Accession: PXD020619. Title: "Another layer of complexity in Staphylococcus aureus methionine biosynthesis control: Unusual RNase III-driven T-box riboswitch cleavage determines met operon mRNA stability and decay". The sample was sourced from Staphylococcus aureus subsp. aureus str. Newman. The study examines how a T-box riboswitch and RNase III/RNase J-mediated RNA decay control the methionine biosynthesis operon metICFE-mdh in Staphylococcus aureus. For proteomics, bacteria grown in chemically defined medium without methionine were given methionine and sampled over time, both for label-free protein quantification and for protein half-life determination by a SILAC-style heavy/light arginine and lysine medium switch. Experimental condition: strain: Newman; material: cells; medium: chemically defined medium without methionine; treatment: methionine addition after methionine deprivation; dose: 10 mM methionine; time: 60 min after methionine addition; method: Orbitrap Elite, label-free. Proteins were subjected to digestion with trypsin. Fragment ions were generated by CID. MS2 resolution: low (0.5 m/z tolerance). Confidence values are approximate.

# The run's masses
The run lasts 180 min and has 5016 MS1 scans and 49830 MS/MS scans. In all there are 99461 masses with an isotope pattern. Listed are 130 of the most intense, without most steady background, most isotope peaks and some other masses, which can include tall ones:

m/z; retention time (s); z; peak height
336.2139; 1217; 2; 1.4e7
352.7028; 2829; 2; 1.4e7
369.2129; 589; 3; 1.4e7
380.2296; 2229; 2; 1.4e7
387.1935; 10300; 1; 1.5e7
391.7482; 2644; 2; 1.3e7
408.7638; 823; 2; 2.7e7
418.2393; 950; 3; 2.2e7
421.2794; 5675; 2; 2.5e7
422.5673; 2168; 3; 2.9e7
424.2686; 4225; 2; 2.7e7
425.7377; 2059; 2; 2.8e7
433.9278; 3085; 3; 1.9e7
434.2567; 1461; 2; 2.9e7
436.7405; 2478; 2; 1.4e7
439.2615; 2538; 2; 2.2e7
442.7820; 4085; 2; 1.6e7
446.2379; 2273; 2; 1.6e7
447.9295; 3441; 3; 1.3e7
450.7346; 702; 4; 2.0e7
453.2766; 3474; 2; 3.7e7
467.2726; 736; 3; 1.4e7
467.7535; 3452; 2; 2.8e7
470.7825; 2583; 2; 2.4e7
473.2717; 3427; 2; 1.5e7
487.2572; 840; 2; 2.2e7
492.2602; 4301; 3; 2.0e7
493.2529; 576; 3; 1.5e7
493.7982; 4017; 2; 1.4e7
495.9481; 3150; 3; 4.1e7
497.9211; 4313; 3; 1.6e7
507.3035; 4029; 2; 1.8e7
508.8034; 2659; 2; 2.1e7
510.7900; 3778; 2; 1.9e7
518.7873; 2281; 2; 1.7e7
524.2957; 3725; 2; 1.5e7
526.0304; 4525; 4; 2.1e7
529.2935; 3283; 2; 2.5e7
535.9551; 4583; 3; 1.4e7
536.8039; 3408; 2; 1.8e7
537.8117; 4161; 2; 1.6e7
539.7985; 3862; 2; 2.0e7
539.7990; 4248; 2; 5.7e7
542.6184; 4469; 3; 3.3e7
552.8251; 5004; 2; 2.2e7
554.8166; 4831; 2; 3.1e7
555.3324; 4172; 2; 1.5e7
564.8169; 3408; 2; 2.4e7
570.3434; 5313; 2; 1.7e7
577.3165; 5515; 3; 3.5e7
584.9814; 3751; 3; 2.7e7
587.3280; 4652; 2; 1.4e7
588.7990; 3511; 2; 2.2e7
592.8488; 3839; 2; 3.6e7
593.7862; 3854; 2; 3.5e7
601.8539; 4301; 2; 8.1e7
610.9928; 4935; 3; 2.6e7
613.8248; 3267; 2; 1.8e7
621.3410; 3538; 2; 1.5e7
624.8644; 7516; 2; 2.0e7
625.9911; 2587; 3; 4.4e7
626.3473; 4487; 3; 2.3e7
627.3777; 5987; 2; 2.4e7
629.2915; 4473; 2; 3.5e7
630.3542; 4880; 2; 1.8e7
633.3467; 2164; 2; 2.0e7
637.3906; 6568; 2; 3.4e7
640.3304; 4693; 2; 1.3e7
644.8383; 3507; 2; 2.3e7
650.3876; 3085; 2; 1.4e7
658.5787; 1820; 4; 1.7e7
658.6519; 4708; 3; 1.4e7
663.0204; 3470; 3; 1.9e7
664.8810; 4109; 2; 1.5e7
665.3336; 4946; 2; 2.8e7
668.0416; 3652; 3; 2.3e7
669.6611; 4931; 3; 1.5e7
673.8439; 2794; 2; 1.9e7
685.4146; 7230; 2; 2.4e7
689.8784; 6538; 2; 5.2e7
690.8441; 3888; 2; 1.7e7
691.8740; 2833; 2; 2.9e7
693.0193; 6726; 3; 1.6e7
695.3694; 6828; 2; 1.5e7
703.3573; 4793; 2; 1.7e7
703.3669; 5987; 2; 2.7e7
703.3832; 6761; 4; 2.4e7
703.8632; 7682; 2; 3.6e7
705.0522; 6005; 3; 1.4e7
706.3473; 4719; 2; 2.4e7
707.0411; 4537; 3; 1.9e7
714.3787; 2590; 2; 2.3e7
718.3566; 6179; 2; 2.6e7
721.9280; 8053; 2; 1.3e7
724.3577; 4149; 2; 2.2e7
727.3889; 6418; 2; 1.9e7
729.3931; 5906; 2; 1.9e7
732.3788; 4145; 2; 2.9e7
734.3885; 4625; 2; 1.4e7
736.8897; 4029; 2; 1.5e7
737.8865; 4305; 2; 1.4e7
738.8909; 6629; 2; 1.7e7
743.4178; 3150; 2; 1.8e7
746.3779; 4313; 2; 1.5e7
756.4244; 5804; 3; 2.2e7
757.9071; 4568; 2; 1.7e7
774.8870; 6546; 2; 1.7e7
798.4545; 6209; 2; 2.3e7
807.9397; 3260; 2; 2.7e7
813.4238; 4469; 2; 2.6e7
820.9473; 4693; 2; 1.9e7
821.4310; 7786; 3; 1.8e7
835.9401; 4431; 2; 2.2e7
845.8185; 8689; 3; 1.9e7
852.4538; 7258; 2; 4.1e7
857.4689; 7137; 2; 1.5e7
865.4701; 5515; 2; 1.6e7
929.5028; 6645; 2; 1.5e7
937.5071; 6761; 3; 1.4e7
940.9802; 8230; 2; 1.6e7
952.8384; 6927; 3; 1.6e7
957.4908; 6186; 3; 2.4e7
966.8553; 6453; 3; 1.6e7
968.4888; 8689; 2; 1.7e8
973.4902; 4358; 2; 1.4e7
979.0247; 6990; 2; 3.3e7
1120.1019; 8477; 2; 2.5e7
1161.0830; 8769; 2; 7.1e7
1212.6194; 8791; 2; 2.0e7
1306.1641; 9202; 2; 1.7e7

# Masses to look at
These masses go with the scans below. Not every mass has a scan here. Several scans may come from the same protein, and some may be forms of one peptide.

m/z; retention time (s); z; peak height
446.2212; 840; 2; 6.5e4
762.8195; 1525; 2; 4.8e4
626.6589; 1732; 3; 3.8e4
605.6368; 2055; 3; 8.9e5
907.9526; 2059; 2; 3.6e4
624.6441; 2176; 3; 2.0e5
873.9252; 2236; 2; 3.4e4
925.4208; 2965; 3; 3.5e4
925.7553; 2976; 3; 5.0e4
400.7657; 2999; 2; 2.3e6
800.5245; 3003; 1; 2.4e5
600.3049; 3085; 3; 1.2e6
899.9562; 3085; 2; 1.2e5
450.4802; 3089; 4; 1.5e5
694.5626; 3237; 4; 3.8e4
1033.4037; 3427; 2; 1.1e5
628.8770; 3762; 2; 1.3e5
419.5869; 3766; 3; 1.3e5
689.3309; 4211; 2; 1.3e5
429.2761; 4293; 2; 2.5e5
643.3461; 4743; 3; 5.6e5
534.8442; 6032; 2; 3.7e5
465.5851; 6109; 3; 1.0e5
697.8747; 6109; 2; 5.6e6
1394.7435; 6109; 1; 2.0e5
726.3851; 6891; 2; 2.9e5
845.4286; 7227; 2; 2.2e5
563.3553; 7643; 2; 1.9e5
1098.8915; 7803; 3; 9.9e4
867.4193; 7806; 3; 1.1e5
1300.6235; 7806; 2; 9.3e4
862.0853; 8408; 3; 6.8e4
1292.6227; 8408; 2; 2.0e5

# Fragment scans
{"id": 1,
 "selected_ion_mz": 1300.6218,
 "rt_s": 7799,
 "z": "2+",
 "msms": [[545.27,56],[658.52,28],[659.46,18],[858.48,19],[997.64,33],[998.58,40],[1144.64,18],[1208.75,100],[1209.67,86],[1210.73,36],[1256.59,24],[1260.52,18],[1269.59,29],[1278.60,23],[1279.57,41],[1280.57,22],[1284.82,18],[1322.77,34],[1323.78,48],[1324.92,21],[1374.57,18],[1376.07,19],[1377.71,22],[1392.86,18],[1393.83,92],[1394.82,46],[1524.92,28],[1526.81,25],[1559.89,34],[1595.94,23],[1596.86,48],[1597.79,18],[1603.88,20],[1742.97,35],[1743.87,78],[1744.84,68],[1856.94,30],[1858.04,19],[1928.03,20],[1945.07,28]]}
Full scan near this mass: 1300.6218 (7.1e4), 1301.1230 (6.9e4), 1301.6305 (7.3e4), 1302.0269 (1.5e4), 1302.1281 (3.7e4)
Peak assignments: 545.27 -> y5 | 658.52 -> y6 | 997.64 -> y9 | 1208.75 -> y11 | 1322.77 -> y12 | 1393.83 -> y13 | 1524.92 -> y14 | 1595.94 -> y15 | 1742.97 -> y16 | 858.48 -> b8 | 1278.60 -> b12 | 1392.86 -> b13 | 1603.88 -> b15 | 1209.67 -> y11 isotope | 1394.82 -> y13 isotope
Top hit: SM[+15.9949]ADNPIIFAMANPNPEIIPDDAK
Posterior probability: 0.90
Other contenders: none
Protein: NADP-dependent malic enzyme, malate dehydrogenase (maeB, A0A0H3K8Z1)

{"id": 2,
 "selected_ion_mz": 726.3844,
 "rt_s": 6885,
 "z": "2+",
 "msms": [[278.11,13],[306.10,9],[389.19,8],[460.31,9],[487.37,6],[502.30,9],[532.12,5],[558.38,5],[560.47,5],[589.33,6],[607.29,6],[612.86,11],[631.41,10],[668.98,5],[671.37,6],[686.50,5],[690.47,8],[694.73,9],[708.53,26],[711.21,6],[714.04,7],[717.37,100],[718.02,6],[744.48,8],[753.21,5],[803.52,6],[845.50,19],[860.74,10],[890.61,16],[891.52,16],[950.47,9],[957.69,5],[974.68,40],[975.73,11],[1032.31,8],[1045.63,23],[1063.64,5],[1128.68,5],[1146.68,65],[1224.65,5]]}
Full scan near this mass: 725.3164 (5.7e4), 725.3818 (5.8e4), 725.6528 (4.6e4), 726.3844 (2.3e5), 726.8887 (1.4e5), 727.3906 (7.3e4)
Peak assignments: 502.30 -> y4 | 631.41 -> y5 | 744.48 -> y6 | 845.50 -> y7 | 974.68 -> y8 | 1045.63 -> y9 | 1146.68 -> y10 | 306.10 -> b2 | 607.29 -> b5 | 708.53 -> b6 | 950.47 -> b8 | 1063.64 -> b9 | 1128.68 -> y10-18 | 460.31 -> b4-18 | 589.33 -> b5-18 | 690.47 -> b6-18 | 803.52 -> b7-18 | 278.11 -> a2 | 717.37 -> precursor-18^2+ | 975.73 -> y8 isotope
Top hit: [+57.0215]-TFTAETLELLEK
Posterior probability: 0.45
Other contenders: none
Protein: Uncharacterized protein (ACR79_02820, W8U6A7), if the peptide is right

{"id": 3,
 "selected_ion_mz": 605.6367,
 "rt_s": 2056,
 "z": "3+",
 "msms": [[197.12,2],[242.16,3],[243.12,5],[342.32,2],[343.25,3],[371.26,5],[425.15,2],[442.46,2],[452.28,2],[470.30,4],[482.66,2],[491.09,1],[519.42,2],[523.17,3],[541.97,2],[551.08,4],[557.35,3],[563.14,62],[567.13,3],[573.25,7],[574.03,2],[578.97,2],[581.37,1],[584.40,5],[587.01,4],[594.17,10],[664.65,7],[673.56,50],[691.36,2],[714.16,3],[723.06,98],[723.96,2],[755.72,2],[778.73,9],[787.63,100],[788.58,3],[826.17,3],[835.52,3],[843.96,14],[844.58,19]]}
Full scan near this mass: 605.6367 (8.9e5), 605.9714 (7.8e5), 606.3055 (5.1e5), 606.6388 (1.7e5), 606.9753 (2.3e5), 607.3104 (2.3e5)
Peak assignments: 573.25 -> y9^2+ | 673.56 -> y11^2+ | 723.06 -> y12^2+ | 787.63 -> y13^2+ | 843.96 -> y14^2+ | 563.14 -> y14^3+ | 242.16 -> b3 | 371.26 -> b4 | 470.30 -> b5 | 778.73 -> y13-18^2+ or y13-17^2+
Top hit: GALEVEATHINEEM[+15.9949]KK
Posterior probability: 0.90
Other contenders: none
Protein: NADP-dependent malic enzyme, malate dehydrogenase (maeB, A0A0H3K8Z1)

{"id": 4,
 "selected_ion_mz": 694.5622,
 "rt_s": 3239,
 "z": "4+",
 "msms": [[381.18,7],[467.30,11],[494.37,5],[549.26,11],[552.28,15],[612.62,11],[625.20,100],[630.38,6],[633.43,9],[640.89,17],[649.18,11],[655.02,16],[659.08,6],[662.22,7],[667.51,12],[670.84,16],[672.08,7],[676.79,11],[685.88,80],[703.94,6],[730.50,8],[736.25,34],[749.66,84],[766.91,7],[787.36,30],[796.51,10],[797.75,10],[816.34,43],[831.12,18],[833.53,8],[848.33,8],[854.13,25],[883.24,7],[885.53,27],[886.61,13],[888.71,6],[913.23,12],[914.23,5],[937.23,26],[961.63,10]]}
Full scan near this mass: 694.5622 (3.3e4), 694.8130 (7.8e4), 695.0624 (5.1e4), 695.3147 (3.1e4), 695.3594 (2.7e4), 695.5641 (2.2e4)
Peak assignments: 552.28 -> y5 | 796.51 -> y7 | 467.30 -> y8^2+ | 730.50 -> y12^2+ | 831.12 -> y14^2+ | 888.71 -> y15^2+ | 937.23 -> y16^2+ | 625.20 -> y16^3+ | 670.84 -> y17^3+ | 749.66 -> y19^3+ | 787.36 -> y20^3+ | 816.34 -> y21^3+ | 854.13 -> y22^3+ | 659.08 -> b12^2+ | 885.53 -> b8-18 | 913.23 -> b16-18^2+ | 667.51 -> y6 or b6 | 886.61 -> b8-18 isotope
Top hit: ESLSIHVHPDNSYAYEHEN[+0.9840]GQYGK
Posterior probability: 0.85
Other contenders: none
Protein: Mannose-6-phosphate isomerase (manA1, A0A0H3K9U0)

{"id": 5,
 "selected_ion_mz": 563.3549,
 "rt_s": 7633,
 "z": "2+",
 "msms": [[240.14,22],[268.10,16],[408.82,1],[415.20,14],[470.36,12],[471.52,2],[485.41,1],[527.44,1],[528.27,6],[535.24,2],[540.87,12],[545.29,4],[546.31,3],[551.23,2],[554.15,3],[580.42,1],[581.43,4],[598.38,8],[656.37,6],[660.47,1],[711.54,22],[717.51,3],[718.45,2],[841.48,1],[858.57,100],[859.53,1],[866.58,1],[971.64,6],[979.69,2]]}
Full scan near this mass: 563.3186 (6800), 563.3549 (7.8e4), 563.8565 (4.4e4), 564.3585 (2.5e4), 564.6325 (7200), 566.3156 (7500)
Peak assignments: 470.36 -> y4 | 598.38 -> y5 | 711.54 -> y6 | 858.57 -> y7 | 971.64 -> y8 | 268.10 -> b2 | 415.20 -> b3 | 528.27 -> b4 | 656.37 -> b5 | 581.43 -> y5-17 | 240.14 -> a2 | 471.52 -> y4 isotope | 859.53 -> y7 isotope
Top hit: [+57.0215]-PLFLQPILK
Posterior probability: 0.80
Other contenders: none
Protein: Mannose-6-phosphate isomerase (manA1, A0A0H3K9U0), if the peptide is right

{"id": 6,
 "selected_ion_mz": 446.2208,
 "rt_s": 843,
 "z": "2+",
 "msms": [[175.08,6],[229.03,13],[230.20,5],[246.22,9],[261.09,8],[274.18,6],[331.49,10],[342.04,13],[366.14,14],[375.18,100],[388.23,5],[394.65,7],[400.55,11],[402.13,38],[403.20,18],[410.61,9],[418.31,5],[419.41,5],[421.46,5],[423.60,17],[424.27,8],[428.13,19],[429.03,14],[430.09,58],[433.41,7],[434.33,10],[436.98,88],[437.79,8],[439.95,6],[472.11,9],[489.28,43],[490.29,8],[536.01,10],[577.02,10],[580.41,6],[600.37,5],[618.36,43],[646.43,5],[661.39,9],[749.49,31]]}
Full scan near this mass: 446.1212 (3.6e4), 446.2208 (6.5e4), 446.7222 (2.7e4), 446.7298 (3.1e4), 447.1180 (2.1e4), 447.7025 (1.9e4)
Peak assignments: 175.08 -> y1 | 246.22 -> y2 | 402.13 -> y4 | 489.28 -> y5 | 618.36 -> y6 | 749.49 -> y7 | 375.18 -> y7^2+ | 274.18 -> b3 | 646.43 -> b7 | 600.37 -> y6-18 | 436.98 -> precursor-18^2+
Top hit: AAMESGVAR
Posterior probability: 0.99
Other contenders: none
Protein: NADP-dependent malic enzyme, malate dehydrogenase (maeB, A0A0H3K8Z1)

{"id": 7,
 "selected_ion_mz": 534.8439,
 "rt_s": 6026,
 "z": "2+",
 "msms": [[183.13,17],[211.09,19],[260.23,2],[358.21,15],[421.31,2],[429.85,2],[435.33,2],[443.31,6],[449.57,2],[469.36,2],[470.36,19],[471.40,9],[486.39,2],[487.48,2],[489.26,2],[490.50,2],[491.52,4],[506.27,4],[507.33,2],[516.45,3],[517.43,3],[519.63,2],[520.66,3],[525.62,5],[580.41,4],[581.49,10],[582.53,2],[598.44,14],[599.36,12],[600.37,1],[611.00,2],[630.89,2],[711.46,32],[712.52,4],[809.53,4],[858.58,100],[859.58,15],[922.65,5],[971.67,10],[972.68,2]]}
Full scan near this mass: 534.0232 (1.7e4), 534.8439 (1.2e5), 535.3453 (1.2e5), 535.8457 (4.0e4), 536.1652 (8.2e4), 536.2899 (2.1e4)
Peak assignments: 260.23 -> y2 | 470.36 -> y4 | 598.44 -> y5 | 711.46 -> y6 | 858.58 -> y7 | 429.85 -> y7^2+ | 971.67 -> y8 | 211.09 -> b2 | 358.21 -> b3 | 809.53 -> b7 | 922.65 -> b8 | 580.41 -> y5-18 | 183.13 -> a2 | 443.31 -> a4 | 581.49 -> y5-17 or b5-18 | 712.52 -> y6 isotope | 859.58 -> y7 isotope | 972.68 -> y8 isotope
Top hit: PLFLQPILK
Posterior probability: 0.99
Other contenders: none
Protein: Mannose-6-phosphate isomerase (manA1, A0A0H3K9U0)

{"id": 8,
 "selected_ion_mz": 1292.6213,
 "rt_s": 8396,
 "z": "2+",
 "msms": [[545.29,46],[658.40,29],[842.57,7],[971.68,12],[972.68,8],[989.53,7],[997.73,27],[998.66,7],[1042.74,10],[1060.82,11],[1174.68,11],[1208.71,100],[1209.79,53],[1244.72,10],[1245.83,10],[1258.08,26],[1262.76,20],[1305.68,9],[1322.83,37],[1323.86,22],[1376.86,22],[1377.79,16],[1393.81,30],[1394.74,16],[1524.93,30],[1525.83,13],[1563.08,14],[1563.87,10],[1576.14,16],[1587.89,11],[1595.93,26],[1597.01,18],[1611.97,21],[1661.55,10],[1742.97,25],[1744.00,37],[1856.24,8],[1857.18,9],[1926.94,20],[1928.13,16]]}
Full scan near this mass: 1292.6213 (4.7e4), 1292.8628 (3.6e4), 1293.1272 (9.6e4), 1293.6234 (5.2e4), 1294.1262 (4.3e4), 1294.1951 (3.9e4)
Compared with scan 1, this peptide measures about 16.00 Da lighter. The peaks in common include scan 1's y6, y9, y11, y12, y13, y14, y15 and y16. Shifted by that mass: that scan's b8 to 842.57, b12 to 1262.76, b13 to 1376.86, b15 to 1587.89.
Peak assignments: 545.29 -> y5 | 658.40 -> y6 | 997.73 -> y9 | 1208.71 -> y11 | 1322.83 -> y12 | 1393.81 -> y13 | 1524.93 -> y14 | 1595.93 -> y15 | 1742.97 -> y16 | 1856.24 -> y17 | 842.57 -> b8 | 989.53 -> b9 | 1060.82 -> b10 | 1262.76 -> b12 | 1376.86 -> b13 | 1587.89 -> b15 | 1926.94 -> b18 | 1305.68 -> y12-17 | 971.68 -> b9-18 | 1042.74 -> b10-18 | 1174.68 -> b11-17 | 1244.72 -> b12-18 | 998.66 -> y9 isotope | 1209.79 -> y11 isotope | 1245.83 -> b12-18 isotope | 1323.86 -> y12 isotope | 1377.79 -> b13 isotope | 1394.74 -> y13 isotope | 1525.83 -> y14 isotope | 1597.01 -> y15 isotope | 1857.18 -> y17 isotope | 1928.13 -> b18 isotope
Top hit: SMADNPIIFAMANPNPEIIPDDAK
Posterior probability: 0.90
Other contenders: none
Protein: NADP-dependent malic enzyme, malate dehydrogenase (maeB, A0A0H3K8Z1)

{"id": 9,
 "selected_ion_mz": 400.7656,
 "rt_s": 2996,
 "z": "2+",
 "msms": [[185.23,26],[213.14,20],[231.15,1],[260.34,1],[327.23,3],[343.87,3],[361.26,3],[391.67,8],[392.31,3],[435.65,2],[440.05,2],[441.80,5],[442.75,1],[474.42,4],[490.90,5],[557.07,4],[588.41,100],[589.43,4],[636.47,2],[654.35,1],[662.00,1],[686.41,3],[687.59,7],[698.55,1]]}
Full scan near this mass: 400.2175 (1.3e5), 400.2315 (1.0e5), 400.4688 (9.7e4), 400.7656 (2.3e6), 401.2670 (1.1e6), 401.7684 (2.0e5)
Peak assignments: 361.26 -> y3 | 474.42 -> y4 | 588.41 -> y5 | 687.59 -> y6 | 213.14 -> b2 | 327.23 -> b3 | 654.35 -> b6 | 636.47 -> b6-18 | 185.23 -> a2 | 589.43 -> y5 isotope
Top hit: LVNITIK
Posterior probability: 0.99
Other contenders: none
Protein: Uncharacterized protein (ACR79_02820, W8U6A7)

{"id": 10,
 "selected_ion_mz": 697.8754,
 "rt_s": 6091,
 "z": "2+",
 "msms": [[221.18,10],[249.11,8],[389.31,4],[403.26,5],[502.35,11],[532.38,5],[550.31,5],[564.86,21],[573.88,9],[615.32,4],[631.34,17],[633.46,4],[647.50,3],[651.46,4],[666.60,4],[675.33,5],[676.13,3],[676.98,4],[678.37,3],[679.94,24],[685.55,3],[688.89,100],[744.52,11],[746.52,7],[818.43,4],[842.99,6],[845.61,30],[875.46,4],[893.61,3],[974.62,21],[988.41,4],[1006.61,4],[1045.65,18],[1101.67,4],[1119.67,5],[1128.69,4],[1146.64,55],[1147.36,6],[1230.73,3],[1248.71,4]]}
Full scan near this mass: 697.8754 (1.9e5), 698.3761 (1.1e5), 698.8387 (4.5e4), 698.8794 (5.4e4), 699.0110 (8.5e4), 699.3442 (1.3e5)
Peak assignments: 389.31 -> y3 | 502.35 -> y4 | 631.34 -> y5 | 744.52 -> y6 | 845.61 -> y7 | 974.62 -> y8 | 1045.65 -> y9 | 1146.64 -> y10 | 573.88 -> y10^2+ | 647.50 -> y11^2+ | 249.11 -> b2 | 550.31 -> b5 | 651.46 -> b6 | 893.61 -> b8 | 1006.61 -> b9 | 1119.67 -> b10 | 1248.71 -> b11 | 1128.69 -> y10-18 | 564.86 -> y10-18^2+ | 403.26 -> b4-18 | 532.38 -> b5-18 | 633.46 -> b6-18 | 746.52 -> b7-18 | 875.46 -> b8-18 | 1101.67 -> b10-18 | 1230.73 -> b11-18 | 221.18 -> a2 | 688.89 -> precursor-18^2+
Top hit: TFTAETLELLEK
Posterior probability: 0.99
Other contenders: none
Protein: Uncharacterized protein (ACR79_02820, W8U6A7)

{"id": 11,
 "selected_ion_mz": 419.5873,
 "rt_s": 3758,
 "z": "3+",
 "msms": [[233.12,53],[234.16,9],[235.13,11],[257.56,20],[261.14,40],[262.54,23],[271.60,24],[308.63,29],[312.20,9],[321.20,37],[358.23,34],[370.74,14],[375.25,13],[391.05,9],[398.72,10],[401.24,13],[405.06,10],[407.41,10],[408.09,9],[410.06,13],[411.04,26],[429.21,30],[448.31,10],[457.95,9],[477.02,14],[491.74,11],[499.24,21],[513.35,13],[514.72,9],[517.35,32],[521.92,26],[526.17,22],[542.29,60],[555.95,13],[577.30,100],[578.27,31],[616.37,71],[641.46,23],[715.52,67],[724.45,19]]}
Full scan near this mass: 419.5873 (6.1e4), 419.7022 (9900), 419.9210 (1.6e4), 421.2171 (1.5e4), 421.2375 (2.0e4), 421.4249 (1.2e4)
Peak assignments: 517.35 -> y4 | 616.37 -> y5 | 308.63 -> y5^2+ | 715.52 -> y6 | 358.23 -> y6^2+ | 429.21 -> b4 | 542.29 -> b5 | 271.60 -> b5^2+ | 641.46 -> b6 | 321.20 -> b6^2+ | 370.74 -> b7^2+ | 555.95 -> b10^2+ | 312.20 -> b6-18^2+ | 401.24 -> a4 | 499.24 -> b9^2+ or y4-18
Top hit: RGQSLVVWAIK
Posterior probability: 0.99
Other contenders: none
Protein: Glutamate synthase, small subunit (gltD, A0A0H3K6D0)

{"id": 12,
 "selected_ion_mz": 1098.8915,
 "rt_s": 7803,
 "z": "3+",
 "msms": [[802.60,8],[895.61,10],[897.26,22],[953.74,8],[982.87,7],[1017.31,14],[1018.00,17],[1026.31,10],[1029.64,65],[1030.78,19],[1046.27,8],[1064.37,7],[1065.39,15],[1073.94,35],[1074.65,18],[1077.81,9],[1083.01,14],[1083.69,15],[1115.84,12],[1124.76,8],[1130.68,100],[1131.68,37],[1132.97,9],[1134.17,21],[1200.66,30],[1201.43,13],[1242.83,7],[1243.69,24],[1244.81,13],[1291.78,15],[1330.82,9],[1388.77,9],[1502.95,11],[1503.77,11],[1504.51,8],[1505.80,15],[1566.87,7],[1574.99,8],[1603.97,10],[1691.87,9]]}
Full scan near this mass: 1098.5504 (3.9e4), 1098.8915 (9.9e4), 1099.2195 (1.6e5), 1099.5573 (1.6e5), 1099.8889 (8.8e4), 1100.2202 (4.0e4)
Peak assignments: nothing assigned
Top hit: none found

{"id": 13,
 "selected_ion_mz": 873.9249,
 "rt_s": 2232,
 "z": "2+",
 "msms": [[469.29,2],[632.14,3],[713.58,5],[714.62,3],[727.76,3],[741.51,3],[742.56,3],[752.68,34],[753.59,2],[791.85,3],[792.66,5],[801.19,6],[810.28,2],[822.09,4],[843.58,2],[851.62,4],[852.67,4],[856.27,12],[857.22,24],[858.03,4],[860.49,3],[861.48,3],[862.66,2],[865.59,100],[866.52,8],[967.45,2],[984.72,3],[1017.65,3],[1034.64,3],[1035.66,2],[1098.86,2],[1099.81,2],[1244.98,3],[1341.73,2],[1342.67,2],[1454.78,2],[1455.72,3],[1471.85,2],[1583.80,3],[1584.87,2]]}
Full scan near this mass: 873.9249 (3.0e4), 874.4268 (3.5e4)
Peak assignments: 713.58 -> y6 | 984.72 -> y8 | 752.68 -> y12^2+ | 810.28 -> y13^2+ | 1034.64 -> b8 | 1471.85 -> b12 | 851.62 -> y7-18 | 852.67 -> y7-17 | 469.29 -> b4-17 | 860.49 -> b7-18 | 861.48 -> b7-17 | 1017.65 -> b8-17 | 1341.73 -> b11-17 | 1454.78 -> b12-17 | 1583.80 -> b13-17 | 714.62 -> y6 isotope | 1035.66 -> b8 isotope | 1342.67 -> b11-17 isotope | 1455.72 -> b12-17 isotope | 1584.87 -> b13-17 isotope
Top hit: QDNQYNDRPLNIEK
Posterior probability: 0.99
Other contenders: none
Protein: Mannose-6-phosphate isomerase (manA1, A0A0H3K9U0)

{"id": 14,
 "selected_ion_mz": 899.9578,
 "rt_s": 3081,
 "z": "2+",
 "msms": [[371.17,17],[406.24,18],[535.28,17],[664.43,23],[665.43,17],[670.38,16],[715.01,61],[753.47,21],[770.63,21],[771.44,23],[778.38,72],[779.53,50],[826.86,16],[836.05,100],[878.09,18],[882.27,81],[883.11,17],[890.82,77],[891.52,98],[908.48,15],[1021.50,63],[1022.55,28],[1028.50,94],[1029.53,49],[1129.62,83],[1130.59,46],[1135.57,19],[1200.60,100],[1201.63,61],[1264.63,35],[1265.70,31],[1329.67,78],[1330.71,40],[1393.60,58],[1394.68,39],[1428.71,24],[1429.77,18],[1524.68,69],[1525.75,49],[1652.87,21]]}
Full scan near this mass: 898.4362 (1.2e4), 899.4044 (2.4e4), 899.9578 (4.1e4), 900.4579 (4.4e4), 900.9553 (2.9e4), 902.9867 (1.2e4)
Relative to scan 3, this peptide measures about 15.99 Da lighter. The peaks in common include scan 3's b4. Shifted by that mass, divided by the ion's charge: scan 3's y12^2+ to 715.01, y14^2+ to 836.05.
Peak assignments: 406.24 -> y3 | 535.28 -> y4 | 664.43 -> y5 | 778.38 -> y6 | 1028.50 -> y8 | 1129.62 -> y9 | 1200.60 -> y10 | 1329.67 -> y11 | 1428.71 -> y12 | 715.01 -> y12^2+ | 836.05 -> y14^2+ | 371.17 -> b4 | 670.38 -> b7 | 771.44 -> b8 | 908.48 -> b9 | 1021.50 -> b10 | 1135.57 -> b11 | 1264.63 -> b12 | 1393.60 -> b13 | 1524.68 -> b14 | 770.63 -> y13-18^2+ | 753.47 -> b8-18 | 826.86 -> b15^2+ or y14-18^2+ | 1652.87 -> b15 or y14-18 | 890.82 -> precursor-18^2+ | 1022.55 -> b10 isotope | 1029.53 -> y8 isotope | 1130.59 -> y9 isotope | 1201.63 -> y10 isotope | 1265.70 -> b12 isotope | 1330.71 -> y11 isotope | 1394.68 -> b13 isotope | 1429.77 -> y12 isotope | 1525.75 -> b14 isotope
Top hit: GALEVEATHINEEMKK
Posterior probability: 0.99
Other contenders: none
Protein: NADP-dependent malic enzyme, malate dehydrogenase (maeB, A0A0H3K8Z1)

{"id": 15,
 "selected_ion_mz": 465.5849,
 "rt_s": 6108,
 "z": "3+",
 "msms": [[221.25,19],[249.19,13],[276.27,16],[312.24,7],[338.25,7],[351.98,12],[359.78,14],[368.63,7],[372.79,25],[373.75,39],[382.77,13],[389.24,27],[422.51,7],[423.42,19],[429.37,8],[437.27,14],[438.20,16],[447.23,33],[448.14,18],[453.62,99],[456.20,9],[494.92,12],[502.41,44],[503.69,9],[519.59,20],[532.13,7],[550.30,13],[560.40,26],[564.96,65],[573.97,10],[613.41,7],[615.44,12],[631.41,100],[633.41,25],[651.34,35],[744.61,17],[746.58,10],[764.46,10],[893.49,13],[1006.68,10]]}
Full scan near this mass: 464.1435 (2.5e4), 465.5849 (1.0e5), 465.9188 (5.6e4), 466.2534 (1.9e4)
Same neutral mass as scan 10, at another charge and at about the same time. The peaks in common include that scan's b6, b8, b9, y3, y4, y5, y6 and y10^2+.
Peak assignments: 276.27 -> y2 | 389.24 -> y3 | 502.41 -> y4 | 631.41 -> y5 | 744.61 -> y6 | 372.79 -> y6^2+ | 423.42 -> y7^2+ | 573.97 -> y10^2+ | 249.19 -> b2 | 550.30 -> b5 | 651.34 -> b6 | 764.46 -> b7 | 382.77 -> b7^2+ | 893.49 -> b8 | 447.23 -> b8^2+ | 1006.68 -> b9 | 503.69 -> b9^2+ | 560.40 -> b10^2+ | 613.41 -> y5-18 | 564.96 -> y10-18^2+ | 373.75 -> b7-18^2+ | 494.92 -> b9-18^2+ | 221.25 -> a2
Top hit: TFTAETLELLEK
Posterior probability: 0.99
Other contenders: none
Protein: Uncharacterized protein (ACR79_02820, W8U6A7)

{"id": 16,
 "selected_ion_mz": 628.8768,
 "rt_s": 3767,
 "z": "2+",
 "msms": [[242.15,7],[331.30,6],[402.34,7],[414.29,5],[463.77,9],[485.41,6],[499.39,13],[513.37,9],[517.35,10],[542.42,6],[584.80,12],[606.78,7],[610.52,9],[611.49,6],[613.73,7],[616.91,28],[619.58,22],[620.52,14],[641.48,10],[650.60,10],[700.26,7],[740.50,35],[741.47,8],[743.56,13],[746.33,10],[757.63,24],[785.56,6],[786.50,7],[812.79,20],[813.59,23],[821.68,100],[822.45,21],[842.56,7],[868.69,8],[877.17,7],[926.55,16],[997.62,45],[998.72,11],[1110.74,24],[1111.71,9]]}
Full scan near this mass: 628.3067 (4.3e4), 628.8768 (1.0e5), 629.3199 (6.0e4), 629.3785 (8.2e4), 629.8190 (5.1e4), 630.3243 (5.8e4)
Same neutral mass as scan 11, at another charge and at about the same time. Recurring here: scan 11's b5, b6 and y4.
Peak assignments: 331.30 -> y3 | 517.35 -> y4 | 542.42 -> b5 | 641.48 -> b6 | 740.50 -> b7 | 926.55 -> b8 | 463.77 -> b8^2+ | 997.62 -> b9 | 1110.74 -> b10 | 242.15 -> y2-18 | 499.39 -> y4-18 | 513.37 -> y9-18^2+ | 741.47 -> b7 isotope | 998.72 -> b9 isotope | 1111.71 -> b10 isotope
Top hit: RGQSLVVWAIK
Posterior probability: 0.99
Other contenders: none
Protein: Glutamate synthase, small subunit (gltD, A0A0H3K6D0)

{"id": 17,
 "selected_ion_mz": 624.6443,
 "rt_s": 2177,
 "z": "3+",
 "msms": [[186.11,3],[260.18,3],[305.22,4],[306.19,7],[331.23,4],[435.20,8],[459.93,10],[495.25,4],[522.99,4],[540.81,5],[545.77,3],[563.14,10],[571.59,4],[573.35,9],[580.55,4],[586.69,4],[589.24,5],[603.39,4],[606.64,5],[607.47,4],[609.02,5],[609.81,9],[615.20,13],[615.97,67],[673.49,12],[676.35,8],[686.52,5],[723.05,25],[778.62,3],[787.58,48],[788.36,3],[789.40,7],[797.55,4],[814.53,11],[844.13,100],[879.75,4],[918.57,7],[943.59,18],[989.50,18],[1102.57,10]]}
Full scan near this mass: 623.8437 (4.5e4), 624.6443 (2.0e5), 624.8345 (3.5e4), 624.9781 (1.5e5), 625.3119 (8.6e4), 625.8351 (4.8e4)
Against scan 3, the neutral mass is about 57.02 Da heavier. Recurring here: scan 3's y9^2+, y11^2+, y12^2+, y13^2+, y14^2+ and y14^3+.
Peak assignments: 522.99 -> y8^2+ | 573.35 -> y9^2+ | 609.02 -> y10^2+ | 673.49 -> y11^2+ | 723.05 -> y12^2+ | 787.58 -> y13^2+ | 844.13 -> y14^2+ | 563.14 -> y14^3+ | 879.75 -> y15^2+ | 186.11 -> b2
Top hit: [+57.0215]-GALEVEATHINEEM[+15.9949]KK
Posterior probability: 0.70
Other contenders: [+57.0215]-GALEVEATH[+15.9949]INEEMKK (prob. 0.10)
Protein: NADP-dependent malic enzyme, malate dehydrogenase (maeB, A0A0H3K8Z1), if the peptide is right

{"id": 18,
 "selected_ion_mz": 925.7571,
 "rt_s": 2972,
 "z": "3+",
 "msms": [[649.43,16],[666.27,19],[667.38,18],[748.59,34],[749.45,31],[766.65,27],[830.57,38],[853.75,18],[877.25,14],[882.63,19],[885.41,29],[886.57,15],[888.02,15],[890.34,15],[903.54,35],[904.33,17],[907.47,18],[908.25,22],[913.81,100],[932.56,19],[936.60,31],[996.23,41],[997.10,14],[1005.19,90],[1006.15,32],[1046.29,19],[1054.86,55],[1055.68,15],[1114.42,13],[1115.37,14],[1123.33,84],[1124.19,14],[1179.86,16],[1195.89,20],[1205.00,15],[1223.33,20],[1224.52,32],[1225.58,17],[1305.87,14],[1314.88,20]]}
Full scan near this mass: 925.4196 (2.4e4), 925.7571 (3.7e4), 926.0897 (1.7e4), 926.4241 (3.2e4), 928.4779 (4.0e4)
Peak assignments: 666.27 -> y6 | 932.56 -> y8 | 1224.52 -> y10 | 830.57 -> y14^2+ | 888.02 -> y15^2+ | 936.60 -> y16^2+ | 1005.19 -> y17^2+ | 1123.33 -> y19^2+ | 1179.86 -> y20^2+ | 1223.33 -> y21^2+ | 853.75 -> y22^3+ | 882.63 -> y23^3+ | 766.65 -> b7 | 903.54 -> b8 | 1205.00 -> b21^2+ | 885.41 -> b8-18 | 649.43 -> b6-18 or y6-17 | 1054.86 -> y18^2+ or b18^2+ | 886.57 -> b8-18 isotope | 1225.58 -> y10 isotope
Top hit: ESLSIHVHPDNSYAYEHENGQYGK via the M+1 peak
Posterior probability: 0.85
Other contenders: ESLSIHVHPDN[+0.9840]SYAYEHENGQYGK (prob. 0.10)
Protein: Mannose-6-phosphate isomerase (manA1, A0A0H3K9U0)

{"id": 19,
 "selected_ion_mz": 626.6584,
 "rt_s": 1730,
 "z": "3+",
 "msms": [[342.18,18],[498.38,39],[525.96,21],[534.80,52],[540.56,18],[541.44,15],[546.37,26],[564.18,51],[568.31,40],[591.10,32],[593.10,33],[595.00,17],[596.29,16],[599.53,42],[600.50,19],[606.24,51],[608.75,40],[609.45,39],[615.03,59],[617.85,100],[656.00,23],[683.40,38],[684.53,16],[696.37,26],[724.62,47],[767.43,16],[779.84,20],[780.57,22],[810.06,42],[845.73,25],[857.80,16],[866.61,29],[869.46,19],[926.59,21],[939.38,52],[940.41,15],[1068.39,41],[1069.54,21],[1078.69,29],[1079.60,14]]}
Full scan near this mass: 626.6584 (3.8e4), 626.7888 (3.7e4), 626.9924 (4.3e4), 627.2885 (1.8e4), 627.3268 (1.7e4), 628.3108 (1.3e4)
Peak assignments: 546.37 -> y6 | 683.40 -> y7 | 342.18 -> y7^2+ | 869.46 -> y8 | 599.53 -> y11^2+ | 656.00 -> y12^2+ | 724.62 -> y13^2+ | 845.73 -> y15^2+ | 564.18 -> y15^3+ | 593.10 -> y16^3+ | 568.31 -> b5 | 780.57 -> b7 | 810.06 -> b15^2+ | 540.56 -> b15^3+ | 866.61 -> b16^2+ | 684.53 -> y7 isotope
Top hit: TSNQHIVQTWHASGALK
Posterior probability: 0.99
Other contenders: none
Protein: Teichoic acid biosynthesis protein B (tagB, A0A0H3K6K9)

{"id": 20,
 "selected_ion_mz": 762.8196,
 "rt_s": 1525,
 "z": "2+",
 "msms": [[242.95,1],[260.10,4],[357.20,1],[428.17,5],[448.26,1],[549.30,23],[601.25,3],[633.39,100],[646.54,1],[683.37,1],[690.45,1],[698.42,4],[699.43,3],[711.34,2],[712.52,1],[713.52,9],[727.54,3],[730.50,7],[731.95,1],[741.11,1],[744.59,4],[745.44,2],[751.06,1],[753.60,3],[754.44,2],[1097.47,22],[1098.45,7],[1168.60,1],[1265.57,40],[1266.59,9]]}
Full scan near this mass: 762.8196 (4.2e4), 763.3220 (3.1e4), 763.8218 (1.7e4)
Peak assignments: 1097.47 -> y9 | 549.30 -> y9^2+ | 1265.57 -> y11 | 633.39 -> y11^2+ | 713.52 -> y12^2+ | 260.10 -> b2 | 357.20 -> b3 | 428.17 -> b4 | 1098.45 -> y9 isotope | 1266.59 -> y11 isotope
Top hit: VC[+57.0215]PAPC[+57.0215]ESAC[+57.0215]VM[+15.9949]K
Posterior probability: 0.90
Other contenders: none
Protein: Glutamate synthase, small subunit (gltD, A0A0H3K6D0)

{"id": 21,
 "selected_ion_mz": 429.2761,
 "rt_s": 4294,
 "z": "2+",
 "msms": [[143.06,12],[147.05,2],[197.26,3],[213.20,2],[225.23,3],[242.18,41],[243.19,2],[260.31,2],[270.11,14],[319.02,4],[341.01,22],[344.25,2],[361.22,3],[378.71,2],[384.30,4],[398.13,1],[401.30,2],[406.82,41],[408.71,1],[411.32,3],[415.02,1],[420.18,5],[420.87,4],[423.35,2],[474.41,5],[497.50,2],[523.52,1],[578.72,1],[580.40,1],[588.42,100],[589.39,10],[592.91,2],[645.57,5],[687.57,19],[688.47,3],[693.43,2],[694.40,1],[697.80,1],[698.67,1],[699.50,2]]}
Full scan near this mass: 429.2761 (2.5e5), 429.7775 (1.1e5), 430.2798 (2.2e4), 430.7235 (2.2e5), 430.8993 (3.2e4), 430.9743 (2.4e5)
Compared with scan 9, the neutral mass is about 57.02 Da heavier. Shared peaks include that scan's y3, y4, y5 and y6. Moved by the same mass: that scan's b2 to 270.11, b3 to 384.30.
Peak assignments: 361.22 -> y3 | 474.41 -> y4 | 588.42 -> y5 | 687.57 -> y6 | 270.11 -> b2 | 384.30 -> b3 | 143.06 -> a1 | 242.18 -> a2 | 589.39 -> y5 isotope | 688.47 -> y6 isotope
Top hit: [+57.0215]-LVNITIK
Posterior probability: 0.85
Other contenders: none
Protein: Uncharacterized protein (ACR79_02820, W8U6A7)

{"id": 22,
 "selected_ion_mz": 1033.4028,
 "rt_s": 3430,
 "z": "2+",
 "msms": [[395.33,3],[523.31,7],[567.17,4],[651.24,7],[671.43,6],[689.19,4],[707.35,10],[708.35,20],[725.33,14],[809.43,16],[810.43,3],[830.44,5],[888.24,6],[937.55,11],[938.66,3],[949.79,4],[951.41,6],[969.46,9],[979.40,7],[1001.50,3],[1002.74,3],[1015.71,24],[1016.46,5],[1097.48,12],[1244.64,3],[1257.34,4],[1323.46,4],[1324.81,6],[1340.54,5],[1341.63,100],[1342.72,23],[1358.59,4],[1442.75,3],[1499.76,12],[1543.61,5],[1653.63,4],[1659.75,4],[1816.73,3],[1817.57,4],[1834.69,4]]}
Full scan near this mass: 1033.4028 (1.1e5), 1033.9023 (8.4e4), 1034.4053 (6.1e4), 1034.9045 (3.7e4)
Peak assignments: 395.33 -> y3 | 523.31 -> y4 | 651.24 -> y5 | 708.35 -> y6 | 809.43 -> y7 | 937.55 -> y8 | 1097.48 -> y9 | 1244.64 -> y10 | 1341.63 -> y11 | 671.43 -> y11^2+ | 1442.75 -> y12 | 1499.76 -> y13 | 1659.75 -> y14 | 830.44 -> y14^2+ | 567.17 -> b4 | 725.33 -> b6 | 969.46 -> b8 | 1257.34 -> b10 | 1358.59 -> b11 | 1543.61 -> b13 | 1834.69 -> b15 | 707.35 -> b6-18 | 951.41 -> b8-18 | 1340.54 -> b11-18 | 1653.63 -> b14-18 | 1816.73 -> b15-18 | 1817.57 -> b15-17 | 810.43 -> y7 isotope | 938.66 -> y8 isotope | 1342.72 -> y11 isotope
Top hit: C[+57.0215]MDC[+57.0215]GTPFC[+57.0215]QTGQQYGR
Posterior probability: 0.99
Other contenders: none
Protein: Glutamate synthase, small subunit (gltD, A0A0H3K6D0)

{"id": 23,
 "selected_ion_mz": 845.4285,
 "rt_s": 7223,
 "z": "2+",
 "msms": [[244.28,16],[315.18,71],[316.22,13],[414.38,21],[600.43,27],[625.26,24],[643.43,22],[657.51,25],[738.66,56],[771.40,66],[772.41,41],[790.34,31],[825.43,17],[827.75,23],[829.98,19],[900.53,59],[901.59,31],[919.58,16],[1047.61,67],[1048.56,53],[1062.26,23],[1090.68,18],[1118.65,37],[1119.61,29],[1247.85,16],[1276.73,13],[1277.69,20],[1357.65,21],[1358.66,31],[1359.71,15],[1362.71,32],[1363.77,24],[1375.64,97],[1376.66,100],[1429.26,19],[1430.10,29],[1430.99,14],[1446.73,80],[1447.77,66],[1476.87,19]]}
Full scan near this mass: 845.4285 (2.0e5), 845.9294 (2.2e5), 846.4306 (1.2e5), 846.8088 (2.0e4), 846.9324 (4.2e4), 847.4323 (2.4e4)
Peak assignments: 244.28 -> y2 | 315.18 -> y3 | 414.38 -> y4 | 600.43 -> y5 | 657.51 -> y6 | 771.40 -> y7 | 900.53 -> y8 | 1047.61 -> y9 | 1118.65 -> y10 | 1247.85 -> y11 | 1362.71 -> y12 | 738.66 -> y13^2+ | 643.43 -> b6 | 790.34 -> b7 | 919.58 -> b8 | 1090.68 -> b10 | 1276.73 -> b11 | 1375.64 -> b12 | 1446.73 -> b13 | 625.26 -> b6-18 | 1357.65 -> b12-18 | 1358.66 -> b12-17 | 772.41 -> y7 isotope | 901.59 -> y8 isotope | 1048.56 -> y9 isotope | 1119.61 -> y10 isotope | 1359.71 -> b12-17 isotope | 1363.77 -> y12 isotope | 1376.66 -> b12 isotope | 1447.77 -> b13 isotope
Top hit: TIIDEAFENGWVAPK
Posterior probability: 0.99
Other contenders: none
Protein: Glutamate synthase, small subunit (gltD, A0A0H3K6D0)

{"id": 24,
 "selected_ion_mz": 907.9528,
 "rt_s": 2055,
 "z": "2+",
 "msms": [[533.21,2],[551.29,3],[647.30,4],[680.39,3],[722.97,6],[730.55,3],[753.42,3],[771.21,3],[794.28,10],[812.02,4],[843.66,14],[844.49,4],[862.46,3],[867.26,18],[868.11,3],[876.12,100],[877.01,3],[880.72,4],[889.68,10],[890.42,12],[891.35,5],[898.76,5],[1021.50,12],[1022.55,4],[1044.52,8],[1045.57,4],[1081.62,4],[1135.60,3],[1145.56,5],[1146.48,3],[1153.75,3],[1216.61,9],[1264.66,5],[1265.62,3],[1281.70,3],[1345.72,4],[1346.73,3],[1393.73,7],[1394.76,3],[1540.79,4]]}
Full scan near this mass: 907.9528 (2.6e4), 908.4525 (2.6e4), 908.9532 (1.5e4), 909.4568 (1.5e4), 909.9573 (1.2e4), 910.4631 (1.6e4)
Relative to scan 14, the neutral mass is about 15.99 Da heavier. The peaks in common include that scan's b10, b11, b12 and b13. Moved by the same mass: that scan's b14 to 1540.79, y4 to 551.29, y5 to 680.39, y6 to 794.28, y8 to 1044.52.
Peak assignments: 551.29 -> y4 | 680.39 -> y5 | 794.28 -> y6 | 1044.52 -> y8 | 1145.56 -> y9 | 1216.61 -> y10 | 1345.72 -> y11 | 722.97 -> y12^2+ | 843.66 -> y14^2+ | 1021.50 -> b10 | 1135.60 -> b11 | 1264.66 -> b12 | 1393.73 -> b13 | 1540.79 -> b14 | 533.21 -> y4-18 | 753.42 -> b8-18 | 890.42 -> b9-18 or y7-17 | 1022.55 -> b10 isotope | 1045.57 -> y8 isotope | 1146.48 -> y9 isotope | 1265.62 -> b12 isotope | 1346.73 -> y11 isotope | 1394.76 -> b13 isotope
Top hit: GALEVEATHINEEM[+15.9949]KK
Posterior probability: 0.99
Other contenders: none
Protein: NADP-dependent malic enzyme, malate dehydrogenase (maeB, A0A0H3K8Z1)

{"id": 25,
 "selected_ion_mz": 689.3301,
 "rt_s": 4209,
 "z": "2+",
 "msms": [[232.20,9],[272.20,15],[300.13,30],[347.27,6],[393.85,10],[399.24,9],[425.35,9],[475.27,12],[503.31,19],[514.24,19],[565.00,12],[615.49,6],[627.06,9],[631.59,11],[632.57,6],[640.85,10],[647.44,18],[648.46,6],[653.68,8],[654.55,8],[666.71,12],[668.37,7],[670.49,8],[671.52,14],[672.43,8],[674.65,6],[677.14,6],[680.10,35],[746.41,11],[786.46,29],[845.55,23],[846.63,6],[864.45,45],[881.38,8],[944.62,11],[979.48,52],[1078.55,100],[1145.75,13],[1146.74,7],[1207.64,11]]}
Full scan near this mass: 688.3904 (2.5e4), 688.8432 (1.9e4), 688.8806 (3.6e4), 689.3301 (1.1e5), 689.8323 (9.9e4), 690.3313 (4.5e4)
Peak assignments: 425.35 -> y3 | 864.45 -> y7 | 979.48 -> y8 | 1078.55 -> y9 | 1207.64 -> y10 | 300.13 -> b2 | 399.24 -> b3 | 514.24 -> b4 | 272.20 -> a2 | 680.10 -> precursor-18^2+
Top hit: [+57.0215]-IEVDPQDVYDK
Posterior probability: 0.55
Other contenders: IE[+57.0215]VDPQDVYDK (prob. 0.10)
Protein: NADP-dependent malic enzyme, malate dehydrogenase (maeB, A0A0H3K8Z1), if the peptide is right

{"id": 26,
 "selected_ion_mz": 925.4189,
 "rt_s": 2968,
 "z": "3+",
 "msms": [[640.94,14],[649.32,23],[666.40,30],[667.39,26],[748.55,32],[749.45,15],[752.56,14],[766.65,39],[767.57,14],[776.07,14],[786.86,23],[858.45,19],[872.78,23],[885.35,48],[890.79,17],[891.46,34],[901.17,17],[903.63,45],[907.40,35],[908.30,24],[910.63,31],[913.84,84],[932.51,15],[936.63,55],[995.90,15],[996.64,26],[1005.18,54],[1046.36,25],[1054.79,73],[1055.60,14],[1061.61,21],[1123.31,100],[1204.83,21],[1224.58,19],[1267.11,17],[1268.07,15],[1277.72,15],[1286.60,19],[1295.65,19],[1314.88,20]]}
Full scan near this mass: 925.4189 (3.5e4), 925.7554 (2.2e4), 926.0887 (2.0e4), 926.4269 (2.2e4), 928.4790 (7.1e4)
Peak assignments: 666.40 -> y6 | 932.51 -> y8 | 1061.61 -> y9 | 1224.58 -> y10 | 1295.65 -> y11 | 936.63 -> y16^2+ | 1005.18 -> y17^2+ | 1054.79 -> y18^2+ | 1123.31 -> y19^2+ | 766.65 -> b7 | 903.63 -> b8 | 776.07 -> b14^2+ | 1204.83 -> b21^2+ | 1314.88 -> b23^2+ | 748.55 -> b7-18 | 649.32 -> y6-17 or b6-18 | 749.45 -> b7-18 isotope | 767.57 -> b7 isotope
Top hit: ESLSIHVHPDNSYAYEHENGQYGK
Posterior probability: 0.90
Other contenders: none
Protein: Mannose-6-phosphate isomerase (manA1, A0A0H3K9U0)

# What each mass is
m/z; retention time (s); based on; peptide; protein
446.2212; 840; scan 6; AAMESGVAR; maeB
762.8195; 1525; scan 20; VC[+57.0215]PAPC[+57.0215]ESAC[+57.0215]VM[+15.9949]K; gltD
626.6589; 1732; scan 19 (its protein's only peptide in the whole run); TSNQHIVQTWHASGALK; tagB (rests on one peptide)
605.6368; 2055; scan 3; GALEVEATHINEEM[+15.9949]KK; maeB
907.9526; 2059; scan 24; GALEVEATHINEEM[+15.9949]KK; maeB
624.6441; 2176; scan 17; [+57.0215]-GALEVEATHINEEM[+15.9949]KK (uncertain); maeB, if the peptide is right
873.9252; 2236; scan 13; QDNQYNDRPLNIEK; manA1
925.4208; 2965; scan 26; ESLSIHVHPDNSYAYEHENGQYGK; manA1
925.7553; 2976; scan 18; ESLSIHVHPDNSYAYEHENGQYGK via the M+1 peak; manA1
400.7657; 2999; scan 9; LVNITIK; Uncharacterized protein (W8U6A7)
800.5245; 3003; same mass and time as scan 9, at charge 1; LVNITIK; Uncharacterized protein (W8U6A7)
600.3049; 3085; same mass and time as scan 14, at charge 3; GALEVEATHINEEMKK; maeB
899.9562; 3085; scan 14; GALEVEATHINEEMKK; maeB
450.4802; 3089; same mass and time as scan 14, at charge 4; GALEVEATHINEEMKK; maeB
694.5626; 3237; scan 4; ESLSIHVHPDNSYAYEHEN[+0.9840]GQYGK; manA1
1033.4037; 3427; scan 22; C[+57.0215]MDC[+57.0215]GTPFC[+57.0215]QTGQQYGR; gltD
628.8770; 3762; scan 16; RGQSLVVWAIK; gltD
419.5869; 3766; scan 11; RGQSLVVWAIK; gltD
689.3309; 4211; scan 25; [+57.0215]-IEVDPQDVYDK (uncertain); maeB, if the peptide is right
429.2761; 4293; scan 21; [+57.0215]-LVNITIK; Uncharacterized protein (W8U6A7)
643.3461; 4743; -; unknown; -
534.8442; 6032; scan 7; PLFLQPILK; manA1
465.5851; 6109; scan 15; TFTAETLELLEK; Uncharacterized protein (W8U6A7)
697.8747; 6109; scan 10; TFTAETLELLEK; Uncharacterized protein (W8U6A7)
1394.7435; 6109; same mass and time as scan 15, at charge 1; TFTAETLELLEK; Uncharacterized protein (W8U6A7)
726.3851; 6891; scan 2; [+57.0215]-TFTAETLELLEK (only a guess); Uncharacterized protein (W8U6A7), if the peptide is right
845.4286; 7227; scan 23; TIIDEAFENGWVAPK; gltD
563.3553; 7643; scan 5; [+57.0215]-PLFLQPILK (uncertain); manA1, if the peptide is right
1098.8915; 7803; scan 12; unknown; -
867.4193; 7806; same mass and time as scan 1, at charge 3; SM[+15.9949]ADNPIIFAMANPNPEIIPDDAK; maeB
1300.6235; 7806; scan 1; SM[+15.9949]ADNPIIFAMANPNPEIIPDDAK; maeB
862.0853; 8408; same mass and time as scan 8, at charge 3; SMADNPIIFAMANPNPEIIPDDAK; maeB
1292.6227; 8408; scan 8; SMADNPIIFAMANPNPEIIPDDAK; maeB

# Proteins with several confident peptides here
- Scans 1, 3, 6, 8, 14 and 24: 3 peptides of NADP-dependent malic enzyme, malate dehydrogenase (maeB, A0A0H3K8Z1). These scans cover residues 274-297, 327-342 and 382-390 of its 409 residues. Scans 17 and 25 may belong here too.
- Scans 4, 7, 13, 18 and 26: 3 peptides of Mannose-6-phosphate isomerase (manA1, A0A0H3K9U0). These scans cover residues 2-10, 87-110 and 196-209 of its 312 residues. Scan 5 may belong here too.
- Scans 9, 10, 15 and 21: 2 peptides of Uncharacterized protein (ACR79_02820, W8U6A7). These scans cover residues 8-19 and 35-41 of its 65 residues. Scan 2 may belong here too.
- Scans 11, 16, 20, 22 and 23: 4 peptides of Glutamate synthase, small subunit (gltD, A0A0H3K6D0). These scans cover residues 46-62, 105-117, 131-145 and 458-468 of its 487 residues.